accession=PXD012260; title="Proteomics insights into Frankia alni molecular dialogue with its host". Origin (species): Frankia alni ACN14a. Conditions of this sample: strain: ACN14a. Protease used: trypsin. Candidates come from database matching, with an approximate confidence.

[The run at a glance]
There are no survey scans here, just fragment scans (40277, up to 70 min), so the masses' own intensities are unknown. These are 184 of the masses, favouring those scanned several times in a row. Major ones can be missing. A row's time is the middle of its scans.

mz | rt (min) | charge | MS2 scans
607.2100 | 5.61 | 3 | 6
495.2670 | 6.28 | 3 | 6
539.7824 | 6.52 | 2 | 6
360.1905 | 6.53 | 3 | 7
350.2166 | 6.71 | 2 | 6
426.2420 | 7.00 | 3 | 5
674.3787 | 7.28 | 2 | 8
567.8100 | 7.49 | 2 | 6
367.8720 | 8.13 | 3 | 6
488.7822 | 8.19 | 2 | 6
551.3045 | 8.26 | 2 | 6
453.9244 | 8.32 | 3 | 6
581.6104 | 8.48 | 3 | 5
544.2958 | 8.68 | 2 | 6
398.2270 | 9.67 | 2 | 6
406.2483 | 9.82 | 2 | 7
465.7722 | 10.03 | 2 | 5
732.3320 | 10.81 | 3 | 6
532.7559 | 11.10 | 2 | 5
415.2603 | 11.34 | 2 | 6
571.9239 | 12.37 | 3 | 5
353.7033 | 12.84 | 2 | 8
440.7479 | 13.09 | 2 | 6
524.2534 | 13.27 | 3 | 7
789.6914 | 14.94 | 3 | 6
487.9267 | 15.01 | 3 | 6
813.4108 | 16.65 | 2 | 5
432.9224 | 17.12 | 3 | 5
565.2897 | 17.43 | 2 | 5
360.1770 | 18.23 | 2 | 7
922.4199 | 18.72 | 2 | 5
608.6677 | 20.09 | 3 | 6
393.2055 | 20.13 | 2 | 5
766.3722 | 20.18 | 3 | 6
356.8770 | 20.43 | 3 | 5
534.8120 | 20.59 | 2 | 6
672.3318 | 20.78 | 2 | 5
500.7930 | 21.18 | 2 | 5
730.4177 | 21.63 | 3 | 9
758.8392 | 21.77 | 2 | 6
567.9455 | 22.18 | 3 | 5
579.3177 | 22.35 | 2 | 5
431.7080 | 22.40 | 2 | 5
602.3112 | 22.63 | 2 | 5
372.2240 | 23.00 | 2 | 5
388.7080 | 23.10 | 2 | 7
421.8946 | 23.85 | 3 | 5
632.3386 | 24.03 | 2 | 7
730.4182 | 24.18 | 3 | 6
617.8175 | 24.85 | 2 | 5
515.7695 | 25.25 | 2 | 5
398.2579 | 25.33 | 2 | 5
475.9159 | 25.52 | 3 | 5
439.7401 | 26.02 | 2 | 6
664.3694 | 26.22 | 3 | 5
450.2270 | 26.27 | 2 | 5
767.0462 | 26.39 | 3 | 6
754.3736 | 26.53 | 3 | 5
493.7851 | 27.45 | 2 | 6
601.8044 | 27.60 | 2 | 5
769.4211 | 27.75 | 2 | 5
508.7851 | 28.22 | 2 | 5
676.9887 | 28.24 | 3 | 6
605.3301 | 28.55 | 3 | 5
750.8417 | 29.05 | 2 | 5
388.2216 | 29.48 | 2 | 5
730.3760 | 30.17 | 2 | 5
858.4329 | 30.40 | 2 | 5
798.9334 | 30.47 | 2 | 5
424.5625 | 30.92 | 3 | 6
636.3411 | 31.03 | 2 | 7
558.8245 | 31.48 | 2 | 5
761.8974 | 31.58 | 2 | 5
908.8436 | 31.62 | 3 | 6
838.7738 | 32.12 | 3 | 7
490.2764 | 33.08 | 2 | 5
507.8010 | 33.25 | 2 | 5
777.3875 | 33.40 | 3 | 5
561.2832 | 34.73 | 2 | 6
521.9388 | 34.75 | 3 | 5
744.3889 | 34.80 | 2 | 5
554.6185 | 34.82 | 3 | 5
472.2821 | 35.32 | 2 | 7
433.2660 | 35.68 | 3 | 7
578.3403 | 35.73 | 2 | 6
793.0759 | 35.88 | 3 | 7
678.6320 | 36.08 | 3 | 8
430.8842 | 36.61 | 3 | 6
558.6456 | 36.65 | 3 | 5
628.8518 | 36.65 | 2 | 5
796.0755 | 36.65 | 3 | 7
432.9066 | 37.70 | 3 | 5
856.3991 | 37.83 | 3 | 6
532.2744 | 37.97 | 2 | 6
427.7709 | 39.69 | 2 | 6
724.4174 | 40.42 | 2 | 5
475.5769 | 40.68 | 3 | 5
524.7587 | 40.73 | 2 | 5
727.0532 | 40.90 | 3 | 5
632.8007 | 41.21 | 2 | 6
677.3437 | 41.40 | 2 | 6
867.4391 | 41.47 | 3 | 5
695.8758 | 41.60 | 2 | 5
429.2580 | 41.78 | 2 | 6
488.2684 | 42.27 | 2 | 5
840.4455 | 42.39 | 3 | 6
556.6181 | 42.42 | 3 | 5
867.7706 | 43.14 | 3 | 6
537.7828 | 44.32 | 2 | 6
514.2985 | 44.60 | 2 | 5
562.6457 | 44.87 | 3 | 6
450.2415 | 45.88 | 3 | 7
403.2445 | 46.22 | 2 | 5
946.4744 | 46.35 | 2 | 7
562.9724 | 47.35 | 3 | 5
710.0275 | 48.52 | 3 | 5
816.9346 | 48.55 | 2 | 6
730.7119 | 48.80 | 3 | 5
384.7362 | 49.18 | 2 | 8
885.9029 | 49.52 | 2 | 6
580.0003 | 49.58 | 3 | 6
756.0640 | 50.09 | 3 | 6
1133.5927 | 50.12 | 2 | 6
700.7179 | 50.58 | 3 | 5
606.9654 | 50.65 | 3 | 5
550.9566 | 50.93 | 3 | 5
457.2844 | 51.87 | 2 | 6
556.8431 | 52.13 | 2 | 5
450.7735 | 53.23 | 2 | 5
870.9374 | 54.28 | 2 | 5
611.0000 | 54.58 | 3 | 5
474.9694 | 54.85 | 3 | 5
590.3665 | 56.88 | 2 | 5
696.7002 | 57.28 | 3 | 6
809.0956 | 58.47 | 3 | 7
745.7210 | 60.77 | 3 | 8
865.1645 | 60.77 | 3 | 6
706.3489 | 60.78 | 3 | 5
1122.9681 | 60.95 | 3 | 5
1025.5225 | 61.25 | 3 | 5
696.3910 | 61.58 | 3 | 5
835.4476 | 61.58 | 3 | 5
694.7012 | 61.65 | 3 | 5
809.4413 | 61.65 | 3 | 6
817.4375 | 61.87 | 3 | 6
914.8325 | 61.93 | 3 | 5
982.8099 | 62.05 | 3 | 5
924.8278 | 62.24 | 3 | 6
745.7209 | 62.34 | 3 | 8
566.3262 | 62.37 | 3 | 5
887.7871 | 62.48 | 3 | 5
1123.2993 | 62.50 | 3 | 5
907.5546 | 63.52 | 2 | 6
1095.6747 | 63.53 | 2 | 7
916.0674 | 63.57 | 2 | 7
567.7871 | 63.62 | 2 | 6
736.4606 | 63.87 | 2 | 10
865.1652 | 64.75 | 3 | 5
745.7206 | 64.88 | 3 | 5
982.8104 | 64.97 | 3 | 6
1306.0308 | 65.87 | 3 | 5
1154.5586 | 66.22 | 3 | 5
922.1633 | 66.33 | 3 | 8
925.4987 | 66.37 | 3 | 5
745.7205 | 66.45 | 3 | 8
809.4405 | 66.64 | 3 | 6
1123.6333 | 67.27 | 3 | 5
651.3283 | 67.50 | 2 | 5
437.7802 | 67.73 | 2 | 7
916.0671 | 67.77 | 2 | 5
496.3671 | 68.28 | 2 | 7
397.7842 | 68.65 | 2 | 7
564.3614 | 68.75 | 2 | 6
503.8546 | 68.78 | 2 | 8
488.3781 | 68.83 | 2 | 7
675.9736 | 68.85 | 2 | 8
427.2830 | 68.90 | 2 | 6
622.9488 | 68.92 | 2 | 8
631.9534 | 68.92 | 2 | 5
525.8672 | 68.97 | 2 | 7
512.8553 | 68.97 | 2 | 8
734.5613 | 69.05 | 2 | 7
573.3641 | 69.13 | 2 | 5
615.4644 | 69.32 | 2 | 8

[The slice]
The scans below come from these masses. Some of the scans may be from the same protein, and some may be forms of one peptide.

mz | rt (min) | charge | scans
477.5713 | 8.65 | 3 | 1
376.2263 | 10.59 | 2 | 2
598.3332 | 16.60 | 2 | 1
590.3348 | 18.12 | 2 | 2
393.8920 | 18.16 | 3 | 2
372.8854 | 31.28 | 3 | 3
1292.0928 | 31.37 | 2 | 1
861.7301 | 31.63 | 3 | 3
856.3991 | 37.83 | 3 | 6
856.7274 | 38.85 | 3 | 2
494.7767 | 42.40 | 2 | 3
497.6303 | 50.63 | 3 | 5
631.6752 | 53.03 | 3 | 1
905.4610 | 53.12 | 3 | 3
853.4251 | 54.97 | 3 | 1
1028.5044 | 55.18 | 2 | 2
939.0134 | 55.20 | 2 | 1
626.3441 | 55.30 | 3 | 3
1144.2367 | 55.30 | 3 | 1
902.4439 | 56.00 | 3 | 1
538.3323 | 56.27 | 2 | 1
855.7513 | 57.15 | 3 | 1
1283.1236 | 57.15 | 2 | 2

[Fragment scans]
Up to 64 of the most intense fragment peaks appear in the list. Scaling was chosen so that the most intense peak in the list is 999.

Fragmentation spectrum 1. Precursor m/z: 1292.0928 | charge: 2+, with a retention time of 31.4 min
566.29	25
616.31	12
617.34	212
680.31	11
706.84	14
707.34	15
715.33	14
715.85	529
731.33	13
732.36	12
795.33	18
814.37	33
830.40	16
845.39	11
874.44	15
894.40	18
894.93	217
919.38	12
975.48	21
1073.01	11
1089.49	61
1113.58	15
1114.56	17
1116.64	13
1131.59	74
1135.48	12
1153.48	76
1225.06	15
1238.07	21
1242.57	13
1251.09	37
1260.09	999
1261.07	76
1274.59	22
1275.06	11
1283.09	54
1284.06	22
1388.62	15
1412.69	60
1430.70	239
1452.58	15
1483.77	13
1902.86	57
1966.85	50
Candidate peptides:
- AYGM[+15.9949]LGADVSGDPSDRTAADNQTVR (0.90)
From: Anti-oxydant protein, AhpC/TSA family (FRAAL0302, Q0RTW8)
Peak assignments:
precursor-64^2 1260.09
y13^2 715.85
y13 1430.70
y17^2 894.93
y5 617.34
b12 1153.48
y10 1131.59
b12-64 1089.49
y13-18 1412.69
precursor-18^2 1283.09
b20 1966.85
y9 975.48
b9 894.40
b8 795.33
y10-17 1114.56
b9-64 830.40
y8 874.44
b15 1452.58
y10-18 1113.58
y13-17^2 707.34
y13-18^2 706.84
y6-17 715.33
b7-64 616.31
y6 732.36
b12-18 1135.48
y16^2 845.39
b7 680.31
y21^2 1073.01

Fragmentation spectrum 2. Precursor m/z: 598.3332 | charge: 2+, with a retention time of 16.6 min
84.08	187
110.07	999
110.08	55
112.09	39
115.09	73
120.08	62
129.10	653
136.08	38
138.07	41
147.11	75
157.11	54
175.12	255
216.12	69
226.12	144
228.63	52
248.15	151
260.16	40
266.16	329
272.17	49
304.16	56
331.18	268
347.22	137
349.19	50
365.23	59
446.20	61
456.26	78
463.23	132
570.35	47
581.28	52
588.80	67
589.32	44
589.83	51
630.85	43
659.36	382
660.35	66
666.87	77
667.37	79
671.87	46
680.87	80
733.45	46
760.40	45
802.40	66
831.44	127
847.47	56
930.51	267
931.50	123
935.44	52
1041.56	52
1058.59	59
Candidate peptides:
- HKVATPVNW[+15.9949]K (0.90)
From: Anti-oxydant protein, AhpC/TSA family (FRAAL0302, Q0RTW8)
Peak assignments:
Imm-H 110.07
y1-18 129.10
y5 659.36
b2 266.16
y2-18 331.18
y8 930.51
Imm-K-17 84.08
b2-18 248.15
b3-18 347.22
y3 463.23
y7 831.44
y1 147.11
y3-17 446.20
b3 365.23
y9 1058.59
b8 847.47
y9-17 1041.56
precursor-17^2 589.83
y2 349.19
b7 733.45
y6 760.40
precursor-18^2 589.32

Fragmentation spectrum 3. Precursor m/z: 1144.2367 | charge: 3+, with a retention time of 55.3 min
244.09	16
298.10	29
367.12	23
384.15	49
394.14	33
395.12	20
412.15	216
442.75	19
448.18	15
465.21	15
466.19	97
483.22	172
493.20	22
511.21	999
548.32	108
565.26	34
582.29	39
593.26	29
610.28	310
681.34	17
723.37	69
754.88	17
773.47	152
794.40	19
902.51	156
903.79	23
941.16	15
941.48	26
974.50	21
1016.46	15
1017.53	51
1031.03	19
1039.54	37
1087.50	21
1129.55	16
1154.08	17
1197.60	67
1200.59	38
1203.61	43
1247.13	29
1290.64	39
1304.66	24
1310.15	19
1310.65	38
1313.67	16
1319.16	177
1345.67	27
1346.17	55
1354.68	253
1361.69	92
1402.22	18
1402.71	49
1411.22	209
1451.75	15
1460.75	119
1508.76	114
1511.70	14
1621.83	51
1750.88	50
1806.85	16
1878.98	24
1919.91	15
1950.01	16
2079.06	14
Candidate peptides:
- [-17.0265]-QGENVVIAGSVSNDQAKEIFGTWDEPKPYIR (0.99)
From: Anti-oxydant protein, AhpC/TSA family (FRAAL0302, Q0RTW8)
Peak assignments:
b5 511.21
b6 610.28
y24^2 1354.68
b4 412.15
y25^2 1411.22
y23^2 1319.16
a5 483.22
y7 902.51
y6 773.47
y26^2 1460.75
y12 1508.76
y4 548.32
y11 1361.69
b7 723.37
y20^2 1197.60
y24-17^2 1346.17
y8 1017.53
y13 1621.83
y14 1750.88
a4 384.15
y25-17^2 1402.71
y9 1203.61
y22^2 1290.64
a6 582.29
y23-17^2 1310.65
y17^2 1039.54
b4-18 394.14
b3 298.10
b6-17 593.26
y21^2 1247.13
y24-18^2 1345.67
y15 1878.98
y10 1304.66
b5-18 493.20
b4-17 395.12
b8 794.40
y23-18^2 1310.15
y7-18^2 442.75
y17-17^2 1031.03
y25-18^2 1402.22
y19^2 1154.08
y12^2 754.88
y11^2 681.34
y16 1950.01
int(EN) 244.09
y26-18^2 1451.75

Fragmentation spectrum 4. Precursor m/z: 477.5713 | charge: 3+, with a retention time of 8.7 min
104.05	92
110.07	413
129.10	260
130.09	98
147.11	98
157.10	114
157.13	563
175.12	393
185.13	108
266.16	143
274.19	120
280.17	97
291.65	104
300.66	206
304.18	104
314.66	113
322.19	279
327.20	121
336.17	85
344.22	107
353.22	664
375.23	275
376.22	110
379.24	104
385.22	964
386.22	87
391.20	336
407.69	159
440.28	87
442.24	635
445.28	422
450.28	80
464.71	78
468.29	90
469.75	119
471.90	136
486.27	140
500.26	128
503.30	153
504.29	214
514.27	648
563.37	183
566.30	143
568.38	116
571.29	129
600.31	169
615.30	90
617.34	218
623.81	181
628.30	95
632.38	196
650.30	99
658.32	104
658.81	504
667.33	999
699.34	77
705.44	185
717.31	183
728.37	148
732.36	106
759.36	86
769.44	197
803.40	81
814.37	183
Compared with scan 1, this peptide measures about 1152.48 Da lighter. Shared peaks include that scan's y5 and y6. Moved by the same mass: scan 1's b20 to 814.37 (b8 here).
Candidate peptides:
- PSDRTAADNQTVR (0.99)
From: Anti-oxydant protein, AhpC/TSA family (FRAAL0302, Q0RTW8)
Peak assignments:
y12^2 667.33
y12-17^2 658.81
y1 175.12
y3 375.23
y5 617.34
y5-17^2 300.66
b8 814.37
y11^2 623.81
y5-17 600.31
b8^2 407.69
y4 503.30
y10^2 566.30
y4-17 486.27
precursor-17^3 471.90
y2 274.19
a2 157.10
b6^2 314.66
y6 732.36
y12-18^2 658.32
b6 628.30
y11-17^2 615.30
y7 803.40
b9^2 464.71
b7 699.34

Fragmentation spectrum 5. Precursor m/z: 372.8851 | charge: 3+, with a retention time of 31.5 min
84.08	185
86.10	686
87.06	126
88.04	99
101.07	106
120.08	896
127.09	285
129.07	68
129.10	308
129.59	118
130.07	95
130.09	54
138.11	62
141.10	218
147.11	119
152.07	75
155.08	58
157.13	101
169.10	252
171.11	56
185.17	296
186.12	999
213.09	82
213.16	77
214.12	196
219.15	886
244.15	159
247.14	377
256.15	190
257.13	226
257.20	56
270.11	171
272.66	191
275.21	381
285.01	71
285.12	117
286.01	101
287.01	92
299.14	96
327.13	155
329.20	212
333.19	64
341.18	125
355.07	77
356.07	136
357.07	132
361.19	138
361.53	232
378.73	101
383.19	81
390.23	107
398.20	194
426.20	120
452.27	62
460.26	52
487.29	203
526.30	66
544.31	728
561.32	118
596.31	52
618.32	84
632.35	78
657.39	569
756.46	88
Candidate peptides:
- NVFVIGPDKK (0.99)
From: Anti-oxydant protein, AhpC/TSA family (FRAAL0302, Q0RTW8)
Peak assignments:
a2 186.12
Imm-F 120.08
int(VF-28) 219.15
y5 544.31
Imm-L/I 86.10
y6 657.39
y2 275.21
int(VF) 247.14
y1-18 129.10
int(VI-28) 185.17
int(GP-28) 127.09
y6^2 329.20
y4 487.29
b2 214.12
int(GPDK) 398.20
y5^2 272.66
Imm-K-17 84.08
int(GPD) 270.11
y4^2 244.15
b3 361.19
a1 87.06
int(PDK) 341.18
y1 147.11
y2-17^2 129.59
y3 390.23
y7^2 378.73
Imm-D 88.04
y7 756.46
int(PD) 213.09
int(IGPD) 383.19
int(VI) 213.16
y5-18 526.30
a3 333.19
y8^2 452.27
y2^2 138.11
int(GP) 155.08
int(IG) 171.11
y2-18 257.20
y1-17 130.09
b4 460.26

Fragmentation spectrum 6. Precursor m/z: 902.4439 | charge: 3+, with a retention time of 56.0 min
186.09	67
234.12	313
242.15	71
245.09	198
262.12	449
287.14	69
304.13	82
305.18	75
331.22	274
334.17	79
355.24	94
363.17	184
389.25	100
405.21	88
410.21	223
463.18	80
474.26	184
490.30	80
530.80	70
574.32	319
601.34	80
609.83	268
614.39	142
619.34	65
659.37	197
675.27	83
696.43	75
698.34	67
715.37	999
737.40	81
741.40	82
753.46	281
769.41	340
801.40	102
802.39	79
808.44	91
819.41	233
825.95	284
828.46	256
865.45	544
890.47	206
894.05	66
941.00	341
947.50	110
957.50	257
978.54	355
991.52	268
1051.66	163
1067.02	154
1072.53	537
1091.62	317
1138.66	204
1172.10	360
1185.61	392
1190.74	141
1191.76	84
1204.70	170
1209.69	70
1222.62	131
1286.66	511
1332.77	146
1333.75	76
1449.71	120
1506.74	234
Candidate peptides:
- NFTPIC[+47.9847]TTELGYVASIKPEFDRR (0.90)
From: Anti-oxydant protein, AhpC/TSA family (FRAAL0302, Q0RTW8)
Peak assignments:
b2 262.12
y20^2 1172.10
y16^2 941.00
y13^2 769.41
y9^2 574.32
a2 234.12
y14^2 825.95
y2 331.22
y10^2 609.83
y17^2 991.52
y6 819.41
y6^2 410.21
y15^2 890.47
b2-17 245.09
y11^2 659.37
b3 363.17
y7^2 474.26
y18^2 1067.02
y21^2 1222.62
y7 947.50
y6-18 801.40
int(TPIC[+47.9847]) 463.18
int(LGY) 334.17
y6-17 802.39
y8^2 530.80

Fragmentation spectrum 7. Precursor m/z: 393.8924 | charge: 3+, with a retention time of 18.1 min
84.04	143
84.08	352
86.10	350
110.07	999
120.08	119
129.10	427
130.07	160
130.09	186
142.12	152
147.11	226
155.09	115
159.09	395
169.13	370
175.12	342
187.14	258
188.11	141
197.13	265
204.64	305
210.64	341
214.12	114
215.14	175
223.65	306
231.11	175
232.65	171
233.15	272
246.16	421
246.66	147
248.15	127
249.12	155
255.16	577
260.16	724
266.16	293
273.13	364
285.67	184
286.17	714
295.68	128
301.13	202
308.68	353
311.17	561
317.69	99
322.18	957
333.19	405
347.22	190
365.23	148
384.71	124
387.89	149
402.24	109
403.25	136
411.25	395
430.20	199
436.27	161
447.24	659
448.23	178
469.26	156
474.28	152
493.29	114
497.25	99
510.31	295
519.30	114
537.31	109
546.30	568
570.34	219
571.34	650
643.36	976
Relative to scan 2, the neutral mass is about 16.00 Da lighter. Recurring here: scan 2's b2, b3 and y1. Moved by the same mass: that scan's y2 to 333.19, y3 to 447.24, y5 to 643.36.
Candidate peptides:
- HKVATPVNWK (0.99)
From: Anti-oxydant protein, AhpC/TSA family (FRAAL0302, Q0RTW8)
Peak assignments:
Imm-H 110.07
y5 643.36
y5^2 322.18
b5-18^2 260.16
y3 447.24
y4 546.30
int(PVN) 311.17
y1-18 129.10
y2 333.19
Imm-W 159.09
int(PV-28) 169.13
int(NW-28) 273.13
b6-18^2 308.68
Imm-K-17 84.08
b2 266.16
int(PV) 197.13
y1 147.11
int(NW) 301.13
y3-17 430.20
b3-18 347.22
y1-17 130.09
b4 436.27
precursor-18^3 387.89
b3 365.23
b2-18 248.15
int(VN) 214.12
b5-18 519.30
b5 537.31
b6^2 317.69
int(PVNW) 497.25

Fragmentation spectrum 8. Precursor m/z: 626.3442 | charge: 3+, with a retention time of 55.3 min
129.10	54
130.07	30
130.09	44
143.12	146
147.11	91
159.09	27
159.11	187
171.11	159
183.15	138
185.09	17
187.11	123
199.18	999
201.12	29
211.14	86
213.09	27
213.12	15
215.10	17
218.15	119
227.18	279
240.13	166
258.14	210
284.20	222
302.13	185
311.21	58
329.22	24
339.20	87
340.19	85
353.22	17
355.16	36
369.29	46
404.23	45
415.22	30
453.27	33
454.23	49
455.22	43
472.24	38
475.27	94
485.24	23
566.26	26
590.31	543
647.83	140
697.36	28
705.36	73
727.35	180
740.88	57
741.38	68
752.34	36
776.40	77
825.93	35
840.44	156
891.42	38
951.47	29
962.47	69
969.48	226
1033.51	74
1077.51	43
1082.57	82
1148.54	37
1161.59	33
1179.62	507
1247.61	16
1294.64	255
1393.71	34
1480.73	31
Candidate peptides:
- IIGLSVDPIELHDAWAK (0.99)
From: Anti-oxydant protein, AhpC/TSA family (FRAAL0302, Q0RTW8)
Peak assignments:
a2 199.18
y10^2 590.31
y10 1179.62
b2 227.18
y11 1294.64
y8 969.48
b3 284.20
int(GLS) 258.14
int(SV-28) 159.11
int(SVD) 302.13
y6 727.35
int(GLS-18) 240.13
int(IG) 171.11
y7 840.44
int(IG-28) 143.12
y11^2 647.83
int(PI-28) 183.15
int(SV) 187.11
y2 218.15
y4 475.27
y1 147.11
int(PI) 211.14
int(PIE) 340.19
y9 1082.57
int(PIELHD) 705.36
y1-18 129.10
y3 404.23
y1-17 130.09
int(DPIE) 455.22
y15^2 825.93
y12 1393.71
int(PIEL) 453.27
y10-18 1161.59
int(LSVD) 415.22
y2-17 201.12
y8-18 951.47
y12^2 697.36
Imm-W 159.09
int(DP) 213.09
y8^2 485.24
int(VD) 215.10
int(DP-28) 185.09

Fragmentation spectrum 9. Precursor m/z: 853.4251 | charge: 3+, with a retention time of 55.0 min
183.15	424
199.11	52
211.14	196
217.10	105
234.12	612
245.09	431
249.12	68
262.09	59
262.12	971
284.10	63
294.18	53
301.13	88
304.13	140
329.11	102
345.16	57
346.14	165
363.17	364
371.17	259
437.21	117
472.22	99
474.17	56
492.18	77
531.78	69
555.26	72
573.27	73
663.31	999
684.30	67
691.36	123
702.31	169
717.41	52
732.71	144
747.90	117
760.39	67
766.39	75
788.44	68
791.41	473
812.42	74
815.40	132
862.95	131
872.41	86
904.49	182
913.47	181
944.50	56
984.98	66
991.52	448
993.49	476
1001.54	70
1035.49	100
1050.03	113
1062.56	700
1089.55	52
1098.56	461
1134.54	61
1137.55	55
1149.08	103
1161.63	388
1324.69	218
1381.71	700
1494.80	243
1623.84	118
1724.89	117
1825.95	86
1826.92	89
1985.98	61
Against scan 6, the neutral mass is about 147.06 Da lighter. Shared peaks include that scan's b2 and b3. Shifted by that mass, divided by the ion's charge: scan 6's y18^2 to 993.49 (y17^2 here), y20^2 to 1098.56 (y19^2 here), y21^2 to 1149.08 (y20^2 here).
Candidate peptides:
- NFTPIC[+57.0215]TTELGYVASIKPEFDR (0.99)
From: Anti-oxydant protein, AhpC/TSA family (FRAAL0302, Q0RTW8)
Peak assignments:
y5 663.31
b2 262.12
y9 1062.56
y12 1381.71
a2 234.12
y17^2 993.49
y6 791.41
y19^2 1098.56
y8 991.52
b2-17 245.09
int(PI-28) 183.15
y10 1161.63
b3 363.17
int(PIC[+57.0215]) 371.17
y13 1494.80
y11 1324.69
int(PI) 211.14
y7 904.49
y16^2 913.47
int(PIC[+57.0215]TTE) 702.31
b3-17 346.14
y19^3 732.71
y15^2 862.95
y12^2 691.36
y14 1623.84
y13^2 747.90
y15 1724.89
y3 437.21
y18^2 1050.03
y20^2 1149.08
int(TPIC[+57.0215]) 472.22
y16 1825.95
int(C[+57.0215]TTE) 492.18
y20^3 766.39
y14^2 812.42
int(PIC[+57.0215]TT) 573.27
y9^2 531.78
int(FT) 249.12
y17-17^2 984.98
y17 1985.98
int(C[+57.0215]T) 262.09
y19-18^2 1089.55
int(TP) 199.11

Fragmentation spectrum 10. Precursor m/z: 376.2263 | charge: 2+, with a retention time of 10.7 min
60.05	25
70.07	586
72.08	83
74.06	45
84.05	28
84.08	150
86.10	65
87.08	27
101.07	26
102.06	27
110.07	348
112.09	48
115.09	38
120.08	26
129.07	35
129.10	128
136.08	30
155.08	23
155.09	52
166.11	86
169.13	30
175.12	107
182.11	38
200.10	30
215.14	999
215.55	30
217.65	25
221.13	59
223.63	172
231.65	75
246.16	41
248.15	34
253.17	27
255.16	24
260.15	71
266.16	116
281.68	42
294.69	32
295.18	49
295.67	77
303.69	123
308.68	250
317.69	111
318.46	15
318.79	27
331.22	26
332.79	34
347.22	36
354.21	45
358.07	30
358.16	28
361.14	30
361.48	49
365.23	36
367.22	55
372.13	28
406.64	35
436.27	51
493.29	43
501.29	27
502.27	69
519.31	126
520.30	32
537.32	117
Compared with scan 7, the neutral mass is about 428.22 Da lighter. Recurring here: scan 7's b2, b3, b4, b5 and b6^2. Shifted by that mass: scan 7's y5 to 215.14 (y2 here).
Candidate peptides:
- HKVATPV (0.90)
From: Anti-oxydant protein, AhpC/TSA family (FRAAL0302, Q0RTW8)
Peak assignments:
y2 215.14
Imm-P 70.07
Imm-H 110.07
b6-18^2 308.68
Imm-K-17 84.08
b5-18 519.31
b5 537.32
b2 266.16
b6^2 317.69
Imm-V 72.08
b5-18^2 260.15
precursor-18^2 367.22
b4 436.27
Imm-T 74.06
b3-18 347.22
b3 365.23
b2-18 248.15

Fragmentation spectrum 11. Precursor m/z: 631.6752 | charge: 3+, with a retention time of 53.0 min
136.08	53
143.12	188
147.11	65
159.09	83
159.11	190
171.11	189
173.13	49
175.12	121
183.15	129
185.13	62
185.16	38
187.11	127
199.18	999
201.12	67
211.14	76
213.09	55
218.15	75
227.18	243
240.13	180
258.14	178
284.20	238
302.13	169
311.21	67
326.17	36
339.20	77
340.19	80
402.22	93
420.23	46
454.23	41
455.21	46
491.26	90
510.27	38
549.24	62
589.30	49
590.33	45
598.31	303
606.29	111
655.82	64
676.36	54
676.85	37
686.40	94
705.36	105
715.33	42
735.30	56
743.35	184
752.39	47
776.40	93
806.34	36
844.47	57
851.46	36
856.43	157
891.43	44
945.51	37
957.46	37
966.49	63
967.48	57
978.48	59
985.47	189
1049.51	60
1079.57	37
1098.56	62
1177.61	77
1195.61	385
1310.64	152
Relative to scan 8, the neutral mass is about 15.99 Da heavier. Recurring here: scan 8's b2, b3, y1 and y2. Shifted by that mass: scan 8's y3 to 420.23, y4 to 491.26, y6 to 743.35, y7 to 856.43, y8 to 985.47.
Candidate peptides:
- IIGLSVDPIELHDAW[+15.9949]AK (0.90)
From: Anti-oxydant protein, AhpC/TSA family (FRAAL0302, Q0RTW8)
Peak assignments:
a2 199.18
y10 1195.61
y10^2 598.31
b2 227.18
b3 284.20
int(SV-28) 159.11
y8 985.47
int(IG) 171.11
int(IG-28) 143.12
y6 743.35
int(GLS-18) 240.13
int(GLS) 258.14
int(SVD) 302.13
y7 856.43
y11 1310.64
int(PI-28) 183.15
int(SV) 187.11
y5 606.29
y12^2 705.36
y3-18 402.22
y4 491.26
Imm-W 159.09
int(PIE) 340.19
y10-18 1177.61
int(PI) 211.14
y2 218.15
y2-17 201.12
y1 147.11
y11^2 655.82
y9 1098.56
y8-18 967.48
int(DP) 213.09
y10-18^2 589.30
int(DPIE) 455.21
y3 420.23
int(PIELH) 590.33
int(DPI) 326.17

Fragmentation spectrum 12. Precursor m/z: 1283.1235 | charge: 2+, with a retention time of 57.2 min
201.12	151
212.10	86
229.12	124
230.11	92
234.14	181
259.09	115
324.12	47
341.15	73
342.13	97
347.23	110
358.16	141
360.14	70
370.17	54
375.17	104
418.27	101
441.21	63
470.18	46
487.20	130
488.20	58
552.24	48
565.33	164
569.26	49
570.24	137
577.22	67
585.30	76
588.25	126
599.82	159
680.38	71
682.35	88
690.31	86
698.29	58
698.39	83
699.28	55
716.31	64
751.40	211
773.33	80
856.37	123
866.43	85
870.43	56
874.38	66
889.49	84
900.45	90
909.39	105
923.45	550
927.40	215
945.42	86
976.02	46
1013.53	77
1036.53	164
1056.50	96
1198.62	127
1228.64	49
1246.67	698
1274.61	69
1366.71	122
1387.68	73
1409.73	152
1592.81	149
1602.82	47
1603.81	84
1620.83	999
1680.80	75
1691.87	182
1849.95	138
Candidate peptides:
- DIEETQGTAPNYPLIGDADFAISK (0.99)
From: Anti-oxydant protein, AhpC/TSA family (FRAAL0302, Q0RTW8)
Peak assignments:
y15 1620.83
y12 1246.67
y9 923.45
b9-18 927.40
y7 751.40
y16 1691.87
y2 234.14
y5 565.33
y10 1036.53
y13 1409.73
a2 201.12
b3 358.16
y18 1849.95
b5-18 570.24
b4 487.20
b5 588.25
b2 229.12
b8-18 856.37
int(EE) 259.09
y3 347.23
int(PNY) 375.17
y4 418.27
int(EET-18) 342.13
int(TQ) 230.11
b9 945.42
int(PN) 212.10
y8 866.43
y15-17 1603.81
int(PNYPLI) 698.39
b7 773.33
int(PNYPL) 585.30
int(EET) 360.14
precursor-17^2 1274.61
b8 874.38
b6 716.31
int(EETQ) 488.20
b6-17 699.28
y15-18 1602.82

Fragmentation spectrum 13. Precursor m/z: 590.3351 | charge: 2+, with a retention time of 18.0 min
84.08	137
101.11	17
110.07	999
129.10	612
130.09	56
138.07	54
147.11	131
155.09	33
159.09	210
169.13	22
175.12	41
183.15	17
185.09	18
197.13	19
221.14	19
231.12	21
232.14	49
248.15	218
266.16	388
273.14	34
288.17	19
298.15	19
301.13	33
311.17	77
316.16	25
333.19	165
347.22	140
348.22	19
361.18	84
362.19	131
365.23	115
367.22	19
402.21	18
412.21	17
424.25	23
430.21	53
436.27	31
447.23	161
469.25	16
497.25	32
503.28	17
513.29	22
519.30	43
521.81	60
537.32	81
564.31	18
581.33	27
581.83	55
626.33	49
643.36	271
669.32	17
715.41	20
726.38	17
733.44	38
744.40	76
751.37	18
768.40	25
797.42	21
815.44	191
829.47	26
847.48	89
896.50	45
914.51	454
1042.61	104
The same neutral mass as scan 7, in a different charge state and at about the same time. Shared peaks include that scan's b2, b3, b4, b5, y1, y2, y3 and y5.
Candidate peptides:
- HKVATPVNWK (0.99)
From: Anti-oxydant protein, AhpC/TSA family (FRAAL0302, Q0RTW8)
Peak assignments:
Imm-H 110.07
y1-18 129.10
y8 914.51
b2 266.16
y5 643.36
b2-18 248.15
Imm-W 159.09
y7 815.44
y2 333.19
y3 447.23
b3-18 347.22
Imm-K-17 84.08
y1 147.11
b3 365.23
y9 1042.61
b8 847.48
b5 537.32
int(PVN) 311.17
y6 744.40
y9^2 521.81
y1-17 130.09
precursor-17^2 581.83
y3-17 430.21
y5-17 626.33
y8-18 896.50
b5-18 519.30
b7 733.44
int(NW-28) 273.14
int(NW) 301.13
int(PVNW) 497.25
b4 436.27
precursor-18^2 581.33
b8-18 829.47
y2-17 316.16
b8^2 424.25
y9-17^2 513.29
int(PV-28) 169.13
int(PV) 197.13
b7^2 367.22
Imm-K 101.11

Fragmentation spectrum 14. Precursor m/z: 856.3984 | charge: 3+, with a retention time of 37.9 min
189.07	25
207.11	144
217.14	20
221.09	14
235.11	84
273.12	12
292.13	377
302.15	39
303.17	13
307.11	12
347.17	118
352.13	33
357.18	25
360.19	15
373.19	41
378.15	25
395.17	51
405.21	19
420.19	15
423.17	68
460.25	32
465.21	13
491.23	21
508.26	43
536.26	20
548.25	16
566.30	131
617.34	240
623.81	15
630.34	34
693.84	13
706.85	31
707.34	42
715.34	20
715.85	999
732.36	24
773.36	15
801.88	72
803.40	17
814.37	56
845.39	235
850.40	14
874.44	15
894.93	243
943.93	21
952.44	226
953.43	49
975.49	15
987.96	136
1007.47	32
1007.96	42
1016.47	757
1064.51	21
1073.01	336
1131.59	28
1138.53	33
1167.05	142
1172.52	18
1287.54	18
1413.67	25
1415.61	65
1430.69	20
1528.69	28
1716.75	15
Relative to scan 1, this peptide measures about 16.00 Da lighter. Shared peaks include that scan's y8, y9, y10, y13, y13^2, y16^2, y17^2 and y21^2.
Candidate peptides:
- AYGMLGADVSGDPSDRTAADNQTVR (0.99)
From: Anti-oxydant protein, AhpC/TSA family (FRAAL0302, Q0RTW8)
Peak assignments:
y13^2 715.85
y20^2 1016.47
b3 292.13
y21^2 1073.01
y17^2 894.93
y5 617.34
y16^2 845.39
y18^2 952.44
a2 207.11
y23^2 1167.05
y19^2 987.96
y10^2 566.30
b2 235.11
y15^2 801.88
b4 423.17
a4 395.17
a5 508.26
y13-17^2 707.34
y20-17^2 1007.96
int(MLGA) 373.19
int(GML) 302.15
int(YGM) 352.13
y22^2 1138.53
y20-18^2 1007.47
y13-18^2 706.85
y10 1131.59
y14-17 1528.69
y13-17 1413.67
int(LGAD) 357.18
int(GM) 189.07
y6 732.36
y21-17^2 1064.51
y18-17^2 943.93
y6-17 715.34
b5 536.26
y13 1430.69
y7 803.40
y11^2 623.81
y9 975.49
y8 874.44
y14^2 773.36
precursor-18^3 850.40
int(YG) 221.09
int(YGML) 465.21

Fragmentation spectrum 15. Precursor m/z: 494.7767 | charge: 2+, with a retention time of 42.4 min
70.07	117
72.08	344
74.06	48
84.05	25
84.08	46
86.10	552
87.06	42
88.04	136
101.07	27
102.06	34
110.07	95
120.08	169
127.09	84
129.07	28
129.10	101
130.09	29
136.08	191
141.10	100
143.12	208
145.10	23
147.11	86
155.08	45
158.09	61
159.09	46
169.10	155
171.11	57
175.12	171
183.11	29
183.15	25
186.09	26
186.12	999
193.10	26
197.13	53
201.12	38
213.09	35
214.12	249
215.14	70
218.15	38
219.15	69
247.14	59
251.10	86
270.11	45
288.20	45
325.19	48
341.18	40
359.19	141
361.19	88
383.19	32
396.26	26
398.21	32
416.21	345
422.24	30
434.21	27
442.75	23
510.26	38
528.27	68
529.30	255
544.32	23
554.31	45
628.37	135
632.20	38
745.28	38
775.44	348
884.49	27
Relative to scan 5, the neutral mass is about 128.09 Da lighter. Recurring here: scan 5's b2, b3 and y1. Moved by the same mass: scan 5's y4 to 359.19 (y3 here), y5 to 416.21 (y4 here), y6 to 529.30 (y5 here), y7 to 628.37 (y6 here).
Candidate peptides:
- NVFVIGPDK (0.99)
From: Anti-oxydant protein, AhpC/TSA family (FRAAL0302, Q0RTW8)
Peak assignments:
a2 186.12
Imm-L/I 86.10
y7 775.44
y4 416.21
Imm-V 72.08
y5 529.30
b2 214.12
int(IG-28) 143.12
Imm-F 120.08
y3 359.19
Imm-D 88.04
y6 628.37
Imm-P 70.07
y1-18 129.10
b3 361.19
y1 147.11
int(GP-28) 127.09
int(VF-28) 219.15
int(VF) 247.14
int(IG) 171.11
Imm-K-17 84.08
int(GPD) 270.11
int(GP) 155.08
a1 87.06
y3-18 341.18
int(PD) 213.09
y4-18 398.21
int(IGPD) 383.19
y1-17 130.09

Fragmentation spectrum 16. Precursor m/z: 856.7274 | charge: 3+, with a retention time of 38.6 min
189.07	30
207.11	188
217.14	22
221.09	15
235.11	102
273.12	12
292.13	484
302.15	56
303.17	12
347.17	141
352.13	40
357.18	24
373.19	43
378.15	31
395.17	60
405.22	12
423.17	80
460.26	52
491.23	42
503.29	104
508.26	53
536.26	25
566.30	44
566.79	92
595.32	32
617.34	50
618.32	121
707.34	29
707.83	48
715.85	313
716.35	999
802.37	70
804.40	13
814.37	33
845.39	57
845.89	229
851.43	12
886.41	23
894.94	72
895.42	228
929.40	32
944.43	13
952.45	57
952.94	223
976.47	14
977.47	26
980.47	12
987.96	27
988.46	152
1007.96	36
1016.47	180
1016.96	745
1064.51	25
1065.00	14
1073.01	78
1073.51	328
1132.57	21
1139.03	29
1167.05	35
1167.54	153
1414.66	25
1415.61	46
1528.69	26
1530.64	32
Compared with scan 14, the neutral mass is about 0.99 Da heavier. Shared peaks include scan 14's b2, b3, b4 and b5. Shifted by that mass, divided by the ion's charge: scan 14's y5 to 618.32, y9 to 976.47, y10 to 1132.57, y10^2 to 566.79, y13^2 to 716.35.
Candidate peptides:
- AYGMLGADVSGDPSDRTAADN[+0.9840]QTVR (0.95)
From: Anti-oxydant protein, AhpC/TSA family (FRAAL0302, Q0RTW8)
Peak assignments:
y13^2 716.35
y20^2 1016.96
b3 292.13
y21^2 1073.51
y16^2 845.89
y17^2 895.42
y18^2 952.94
a2 207.11
y23^2 1167.54
y19^2 988.46
y5 618.32
y4 503.29
b2 235.11
y10^2 566.79
b4 423.17
y15^2 802.37
a4 395.17
int(GML) 302.15
a5 508.26
y13-17^2 707.83
int(MLGA) 373.19
int(YGM) 352.13
y20-18^2 1007.96
int(GM) 189.07
y22^2 1139.03
y13-18^2 707.34
y21-18^2 1064.51
y13-17 1414.66
b5 536.26
int(LGAD) 357.18
y17-18^2 886.41
y10 1132.57
int(YG) 221.09
y21-17^2 1065.00
y9 976.47
y18-17^2 944.43

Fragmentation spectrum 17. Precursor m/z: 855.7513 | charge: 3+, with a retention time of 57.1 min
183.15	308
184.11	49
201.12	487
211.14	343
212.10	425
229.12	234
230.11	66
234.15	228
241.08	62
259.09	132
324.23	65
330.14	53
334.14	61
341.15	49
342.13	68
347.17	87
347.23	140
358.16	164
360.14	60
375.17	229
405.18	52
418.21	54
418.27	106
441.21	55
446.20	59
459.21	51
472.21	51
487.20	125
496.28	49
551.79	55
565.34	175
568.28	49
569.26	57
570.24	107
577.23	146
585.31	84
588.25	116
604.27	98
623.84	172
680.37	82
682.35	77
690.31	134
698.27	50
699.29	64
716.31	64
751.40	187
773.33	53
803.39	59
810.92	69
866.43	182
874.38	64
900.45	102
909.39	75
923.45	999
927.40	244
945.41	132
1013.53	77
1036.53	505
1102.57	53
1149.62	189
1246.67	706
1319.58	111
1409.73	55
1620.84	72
Same neutral mass as scan 12, in a different charge state and at about the same time. Recurring here: scan 12's y5, y7, y8, y9, y10, y12, y13 and y15.
Candidate peptides:
- DIEETQGTAPNYPLIGDADFAISK (0.99)
From: Anti-oxydant protein, AhpC/TSA family (FRAAL0302, Q0RTW8)
Peak assignments:
y9 923.45
y12 1246.67
y10 1036.53
a2 201.12
int(PN) 212.10
int(PL) 211.14
int(PL-28) 183.15
b9-18 927.40
b2 229.12
int(PNY) 375.17
y2 234.15
y11 1149.62
y7 751.40
y8 866.43
y5 565.34
y12^2 623.84
b3 358.16
y3 347.23
int(EE) 259.09
b9 945.41
b4 487.20
b5 588.25
b12 1319.58
b5-18 570.24
y4 418.27
int(PNYPL) 585.31
y6 680.37
y15 1620.84
y15^2 810.92
int(EET-18) 342.13
int(TQ) 230.11
int(PLI) 324.23
b6 716.31
b6-17 699.29
b8 874.38
int(EE-18) 241.08
int(ADF) 334.14
int(EET) 360.14
int(APNY) 446.20
y13 1409.73
b7 773.33
int(ADFA) 405.18
int(PLIGD) 496.28
int(PN-28) 184.11

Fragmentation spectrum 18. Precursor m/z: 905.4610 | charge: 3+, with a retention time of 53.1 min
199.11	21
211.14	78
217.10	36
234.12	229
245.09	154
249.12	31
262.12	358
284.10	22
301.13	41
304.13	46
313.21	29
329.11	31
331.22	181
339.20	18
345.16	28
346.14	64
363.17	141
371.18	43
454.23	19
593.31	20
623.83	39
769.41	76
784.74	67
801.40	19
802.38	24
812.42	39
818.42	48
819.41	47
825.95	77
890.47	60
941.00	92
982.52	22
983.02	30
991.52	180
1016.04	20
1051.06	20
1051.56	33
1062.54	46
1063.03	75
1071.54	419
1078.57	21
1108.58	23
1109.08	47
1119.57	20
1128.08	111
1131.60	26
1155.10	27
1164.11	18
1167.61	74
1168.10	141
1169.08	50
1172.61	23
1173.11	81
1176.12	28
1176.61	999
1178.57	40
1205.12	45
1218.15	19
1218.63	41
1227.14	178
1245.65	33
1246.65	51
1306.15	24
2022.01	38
Against scan 6, the neutral mass is about 9.05 Da heavier. Shared peaks include that scan's b3, y2, y6, y13^2, y14^2, y15^2, y16^2 and y17^2. Shifted by that mass, divided by the ion's charge: scan 6's y18^2 to 1071.54, y20^2 to 1176.61, y21^2 to 1227.14.
Candidate peptides:
- NFTPIC[+57.0215]TTELGYVASIKPEFDRR (0.99)
From: Anti-oxydant protein, AhpC/TSA family (FRAAL0302, Q0RTW8)
Peak assignments:
y20^2 1176.61
y18^2 1071.54
b2 262.12
a2 234.12
y2 331.22
y17^2 991.52
y21^2 1227.14
b2-17 245.09
b3 363.17
y20-17^2 1168.10
y19^2 1128.08
y16^2 941.00
int(PI) 211.14
y14^2 825.95
y13^2 769.41
y18-17^2 1063.03
y20-18^2 1167.61
y20^3 784.74
b3-17 346.14
y15^2 890.47
y21^3 818.42
y6 819.41
y18-18^2 1062.54
int(PIC[+57.0215]) 371.18
int(FT) 249.12
y17-18^2 isotope 983.02
y2-18 313.21
b3-18 345.16
y6-17 802.38
y17-18^2 982.52
int(TP) 199.11
y4 593.31
y19-17^2 1119.57
y6-18 801.40

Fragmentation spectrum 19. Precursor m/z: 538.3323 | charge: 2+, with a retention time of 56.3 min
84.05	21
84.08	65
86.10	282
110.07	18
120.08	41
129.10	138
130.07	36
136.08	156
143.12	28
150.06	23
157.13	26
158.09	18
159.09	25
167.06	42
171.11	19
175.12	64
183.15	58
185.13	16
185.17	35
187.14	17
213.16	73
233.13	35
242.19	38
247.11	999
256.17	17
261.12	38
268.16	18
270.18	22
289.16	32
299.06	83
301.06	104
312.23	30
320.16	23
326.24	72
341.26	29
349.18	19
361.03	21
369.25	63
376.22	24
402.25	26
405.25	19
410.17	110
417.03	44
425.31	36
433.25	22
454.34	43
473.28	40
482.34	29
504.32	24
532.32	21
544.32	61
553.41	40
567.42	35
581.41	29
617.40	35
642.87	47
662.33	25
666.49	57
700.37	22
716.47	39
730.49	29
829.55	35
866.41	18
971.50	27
Candidate peptides:
- IKLVLVYPM (0.99)
From: Anti-oxydant protein, AhpC/TSA family (FRAAL0302, Q0RTW8)
Peak assignments:
y2 247.11
Imm-L/I 86.10
Imm-Y 136.08
y3 410.17
int(LV) 213.16
int(LVL) 326.24
Imm-K-17 84.08
b6 666.49
b4 454.34
y8-17^2 473.28
int(YP) 261.12
b2 242.19
int(LVLV) 425.31
int(LV-28) 185.17
b5 567.42
b7 829.55
int(YP-28) 233.13
int(VLV) 312.23
int(KLV) 341.26
int(LVY) 376.22
y1 150.06

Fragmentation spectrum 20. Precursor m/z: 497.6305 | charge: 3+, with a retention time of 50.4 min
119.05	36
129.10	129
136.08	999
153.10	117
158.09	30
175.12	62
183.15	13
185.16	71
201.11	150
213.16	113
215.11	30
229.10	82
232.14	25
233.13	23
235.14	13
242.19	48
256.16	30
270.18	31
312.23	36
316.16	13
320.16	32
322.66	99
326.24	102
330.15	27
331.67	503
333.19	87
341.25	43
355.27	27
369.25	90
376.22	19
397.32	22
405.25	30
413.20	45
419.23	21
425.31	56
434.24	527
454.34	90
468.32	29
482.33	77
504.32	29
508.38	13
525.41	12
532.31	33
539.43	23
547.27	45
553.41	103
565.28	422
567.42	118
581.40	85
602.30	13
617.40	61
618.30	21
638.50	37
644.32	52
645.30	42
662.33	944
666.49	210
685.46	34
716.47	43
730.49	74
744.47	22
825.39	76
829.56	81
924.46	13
Relative to scan 19, this peptide measures about 415.22 Da heavier. The peaks in common include that scan's b2, b4, b5, b6 and b7. Shifted by that mass: that scan's y1 to 565.28 (y5 here), y2 to 662.33 (y6 here), y3 to 825.39 (y7 here).
Candidate peptides:
- IKLVLVYPMTTGR (0.99)
From: Anti-oxydant protein, AhpC/TSA family (FRAAL0302, Q0RTW8)
Peak assignments:
Imm-Y 136.08
y6 662.33
y4 434.24
y6^2 331.67
y5 565.28
b6 666.49
int(PM-28) 201.11
b5 567.42
int(LV) 213.16
int(LVL) 326.24
y6-18^2 322.66
b4 454.34
y3 333.19
int(PM) 229.10
b7 829.56
y7 825.39
int(LV-28) 185.16
y1 175.12
int(LVLV) 425.31
y6-18 644.32
b2 242.19
y7^2 413.20
y5-18 547.27
int(KLV) 341.25
a6 638.50
int(VLV) 312.23
y1-17 158.09
y2-17 215.11
b3 355.27
int(PMT) 330.15
y2 232.14
a5 539.43
int(LVY) 376.22
y3-17 316.16
y8 924.46

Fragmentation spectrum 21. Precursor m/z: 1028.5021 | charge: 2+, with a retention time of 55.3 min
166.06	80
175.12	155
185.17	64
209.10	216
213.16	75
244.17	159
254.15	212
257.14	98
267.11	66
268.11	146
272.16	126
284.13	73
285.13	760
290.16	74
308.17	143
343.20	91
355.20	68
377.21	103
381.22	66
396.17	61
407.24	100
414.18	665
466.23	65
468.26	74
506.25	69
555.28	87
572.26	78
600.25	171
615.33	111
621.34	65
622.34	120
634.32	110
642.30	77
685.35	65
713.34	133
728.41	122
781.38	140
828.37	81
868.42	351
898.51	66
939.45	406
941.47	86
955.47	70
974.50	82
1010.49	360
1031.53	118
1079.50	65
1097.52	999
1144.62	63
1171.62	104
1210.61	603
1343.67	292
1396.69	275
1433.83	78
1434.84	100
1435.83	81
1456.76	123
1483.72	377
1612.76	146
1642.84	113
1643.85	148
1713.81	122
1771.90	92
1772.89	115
Candidate peptides:
- FHEWIGDSWAVLFSHPK (0.90)
From: Anti-oxydant protein, AhpC/TSA family (FRAAL0302, Q0RTW8)
Peak assignments:
b2 285.13
b3 414.18
y12 1343.67
b4 600.25
y2 244.17
y14 isotope 1643.85
b5 713.34
y13 1456.76
y6 728.41
y15 isotope 1772.89
y14 1642.84
y5 615.33
y10 1171.62
a2 257.14
y15 1771.90
a4 572.26
y4 468.26
b16^2 955.47
y8 898.51
y3 381.22
b3-18 396.17
Likely interfering peptide: ASLATESWLSAASFQETTR/2 at m/z 1028.51, with y1 175.12, b3 272.16, b4 343.20, y3 377.21, y5 634.32, y6 781.38, y7 868.42, y8 939.45, y9 1010.49, y10 1097.52, y11 1210.61, y12 1396.69, y13 1483.72, y14 1612.76, y15 1713.81

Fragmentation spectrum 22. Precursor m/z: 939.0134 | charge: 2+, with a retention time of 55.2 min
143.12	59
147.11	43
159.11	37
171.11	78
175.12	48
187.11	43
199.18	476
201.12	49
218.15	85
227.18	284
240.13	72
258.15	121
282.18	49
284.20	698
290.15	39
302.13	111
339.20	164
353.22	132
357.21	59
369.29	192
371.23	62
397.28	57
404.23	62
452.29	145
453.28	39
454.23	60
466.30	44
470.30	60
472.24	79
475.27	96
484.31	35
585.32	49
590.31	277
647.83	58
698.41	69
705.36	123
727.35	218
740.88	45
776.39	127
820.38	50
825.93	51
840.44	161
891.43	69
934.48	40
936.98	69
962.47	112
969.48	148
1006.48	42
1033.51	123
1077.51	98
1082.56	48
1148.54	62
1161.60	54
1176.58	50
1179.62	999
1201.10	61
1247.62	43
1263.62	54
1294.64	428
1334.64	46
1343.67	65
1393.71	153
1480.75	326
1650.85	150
The same neutral mass as scan 8, at another charge and at about the same time. The peaks in common include scan 8's y8, y9, y10, y10^2, y11, y11^2, y12 and y15^2.
Candidate peptides:
- IIGLSVDPIELHDAWAK (0.99)
From: Anti-oxydant protein, AhpC/TSA family (FRAAL0302, Q0RTW8)
Peak assignments:
y10 1179.62
b3 284.20
a2 199.18
y11 1294.64
y13 1480.75
b2 227.18
y10^2 590.31
y6 727.35
a4 369.29
y7 840.44
y12 1393.71
y15 1650.85
y8 969.48
int(PIELHD) 705.36
int(GLS) 258.15
int(SVD) 302.13
y4 475.27
y2 218.15
int(IG) 171.11
int(GLS-18) 240.13
b7 698.41
y3 404.23
int(IGLS) 371.23
int(IG-28) 143.12
int(GLSV) 357.21
y11^2 647.83
b4 397.28
y10-18 1161.60
y15^2 825.93
y2-17 201.12
y9 1082.56
y13^2 740.88
b5-18 466.30
y1 147.11
int(SV) 187.11
int(SV-28) 159.11
b5 484.31

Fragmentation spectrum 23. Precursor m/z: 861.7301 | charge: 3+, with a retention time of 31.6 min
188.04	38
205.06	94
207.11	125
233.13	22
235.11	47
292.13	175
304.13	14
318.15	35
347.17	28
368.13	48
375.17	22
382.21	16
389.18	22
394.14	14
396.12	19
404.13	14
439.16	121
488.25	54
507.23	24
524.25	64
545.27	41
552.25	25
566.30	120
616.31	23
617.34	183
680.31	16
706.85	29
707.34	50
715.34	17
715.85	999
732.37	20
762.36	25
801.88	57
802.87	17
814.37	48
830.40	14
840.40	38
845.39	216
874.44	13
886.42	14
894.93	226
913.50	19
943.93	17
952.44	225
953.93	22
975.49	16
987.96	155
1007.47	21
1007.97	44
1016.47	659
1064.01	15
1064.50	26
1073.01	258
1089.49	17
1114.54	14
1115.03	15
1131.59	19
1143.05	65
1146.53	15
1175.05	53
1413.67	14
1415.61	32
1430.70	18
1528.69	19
Same neutral mass as scan 1, at another charge and at about the same time. Shared peaks include scan 1's y8, y9, y10, y13, y13^2, y16^2, y17^2 and y21^2.
Candidate peptides:
- AYGM[+15.9949]LGADVSGDPSDRTAADNQTVR (0.99)
From: Anti-oxydant protein, AhpC/TSA family (FRAAL0302, Q0RTW8)
Peak assignments:
y13^2 715.85
y20^2 1016.47
y21^2 1073.01
y17^2 894.93
y18^2 952.44
y16^2 845.39
y5 617.34
b3 292.13
y19^2 987.96
a2 207.11
b4 439.16
y10^2 566.30
int(GM[+15.9949]) 205.06
y23-64^2 1143.05
a5 524.25
y15^2 801.88
b5-64 488.25
y23^2 1175.05
y13-17^2 707.34
int(YGM[+15.9949]) 368.13
b2 235.11
y20-18^2 isotope 1007.97
b6-64 545.27
int(GM[+15.9949]L) 318.15
y13-18^2 706.85
y21-17^2 1064.50
b5 552.25
b7-64 616.31
int(M[+15.9949]LGA) 389.18
b4-64 375.17
y20-18^2 1007.47
y6 732.37
y14-17 1528.69
y10 1131.59
y13 1430.70
y6-17 715.34
y18-17^2 943.93
b12-64 1089.49
b7 680.31
y9 975.49
y22^2 1146.53
y21-18^2 1064.01
y13-17 1413.67
y17-17^2 886.42
y8 874.44

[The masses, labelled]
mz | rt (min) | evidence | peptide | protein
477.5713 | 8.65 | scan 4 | PSDRTAADNQTVR | Anti-oxydant protein, AhpC/TSA family (Q0RTW8)
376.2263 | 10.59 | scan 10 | HKVATPV | Anti-oxydant protein, AhpC/TSA family (Q0RTW8)
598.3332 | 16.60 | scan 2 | HKVATPVNW[+15.9949]K | Anti-oxydant protein, AhpC/TSA family (Q0RTW8)
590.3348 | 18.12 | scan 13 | HKVATPVNWK | Anti-oxydant protein, AhpC/TSA family (Q0RTW8)
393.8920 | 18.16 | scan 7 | HKVATPVNWK | Anti-oxydant protein, AhpC/TSA family (Q0RTW8)
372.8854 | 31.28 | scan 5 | NVFVIGPDKK | Anti-oxydant protein, AhpC/TSA family (Q0RTW8)
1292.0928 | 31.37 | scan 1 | AYGM[+15.9949]LGADVSGDPSDRTAADNQTVR | Anti-oxydant protein, AhpC/TSA family (Q0RTW8)
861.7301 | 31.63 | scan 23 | AYGM[+15.9949]LGADVSGDPSDRTAADNQTVR | Anti-oxydant protein, AhpC/TSA family (Q0RTW8)
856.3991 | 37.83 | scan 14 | AYGMLGADVSGDPSDRTAADNQTVR | Anti-oxydant protein, AhpC/TSA family (Q0RTW8)
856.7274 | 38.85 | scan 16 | AYGMLGADVSGDPSDRTAADN[+0.9840]QTVR | Anti-oxydant protein, AhpC/TSA family (Q0RTW8)
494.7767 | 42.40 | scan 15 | NVFVIGPDK | Anti-oxydant protein, AhpC/TSA family (Q0RTW8)
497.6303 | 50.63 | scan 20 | IKLVLVYPMTTGR | Anti-oxydant protein, AhpC/TSA family (Q0RTW8)
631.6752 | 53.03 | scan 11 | IIGLSVDPIELHDAW[+15.9949]AK | Anti-oxydant protein, AhpC/TSA family (Q0RTW8)
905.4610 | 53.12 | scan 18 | NFTPIC[+57.0215]TTELGYVASIKPEFDRR | Anti-oxydant protein, AhpC/TSA family (Q0RTW8)
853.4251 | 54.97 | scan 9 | NFTPIC[+57.0215]TTELGYVASIKPEFDR | Anti-oxydant protein, AhpC/TSA family (Q0RTW8)
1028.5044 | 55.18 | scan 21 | FHEWIGDSWAVLFSHPK | Anti-oxydant protein, AhpC/TSA family (Q0RTW8)
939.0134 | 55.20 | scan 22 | IIGLSVDPIELHDAWAK | Anti-oxydant protein, AhpC/TSA family (Q0RTW8)
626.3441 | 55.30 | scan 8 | IIGLSVDPIELHDAWAK | Anti-oxydant protein, AhpC/TSA family (Q0RTW8)
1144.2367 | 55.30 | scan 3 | [-17.0265]-QGENVVIAGSVSNDQAKEIFGTWDEPKPYIR | Anti-oxydant protein, AhpC/TSA family (Q0RTW8)
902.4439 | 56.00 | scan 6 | NFTPIC[+47.9847]TTELGYVASIKPEFDRR | Anti-oxydant protein, AhpC/TSA family (Q0RTW8)
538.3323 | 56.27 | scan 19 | IKLVLVYPM | Anti-oxydant protein, AhpC/TSA family (Q0RTW8)
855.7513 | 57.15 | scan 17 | DIEETQGTAPNYPLIGDADFAISK | Anti-oxydant protein, AhpC/TSA family (Q0RTW8)
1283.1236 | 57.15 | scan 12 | DIEETQGTAPNYPLIGDADFAISK | Anti-oxydant protein, AhpC/TSA family (Q0RTW8)

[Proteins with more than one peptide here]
- Scans 1, 2, 3, 4, 5, 6, 7, 8, 9, 10, 11, 12, 13, 14, 15, 16, 17, 18, 19, 20, 21, 22 and 23: 14 peptides of Anti-oxydant protein, AhpC/TSA family (FRAAL0302, Q0RTW8). These scans cover residues 23-62, 66-154 and 172-212 of its 219 residues.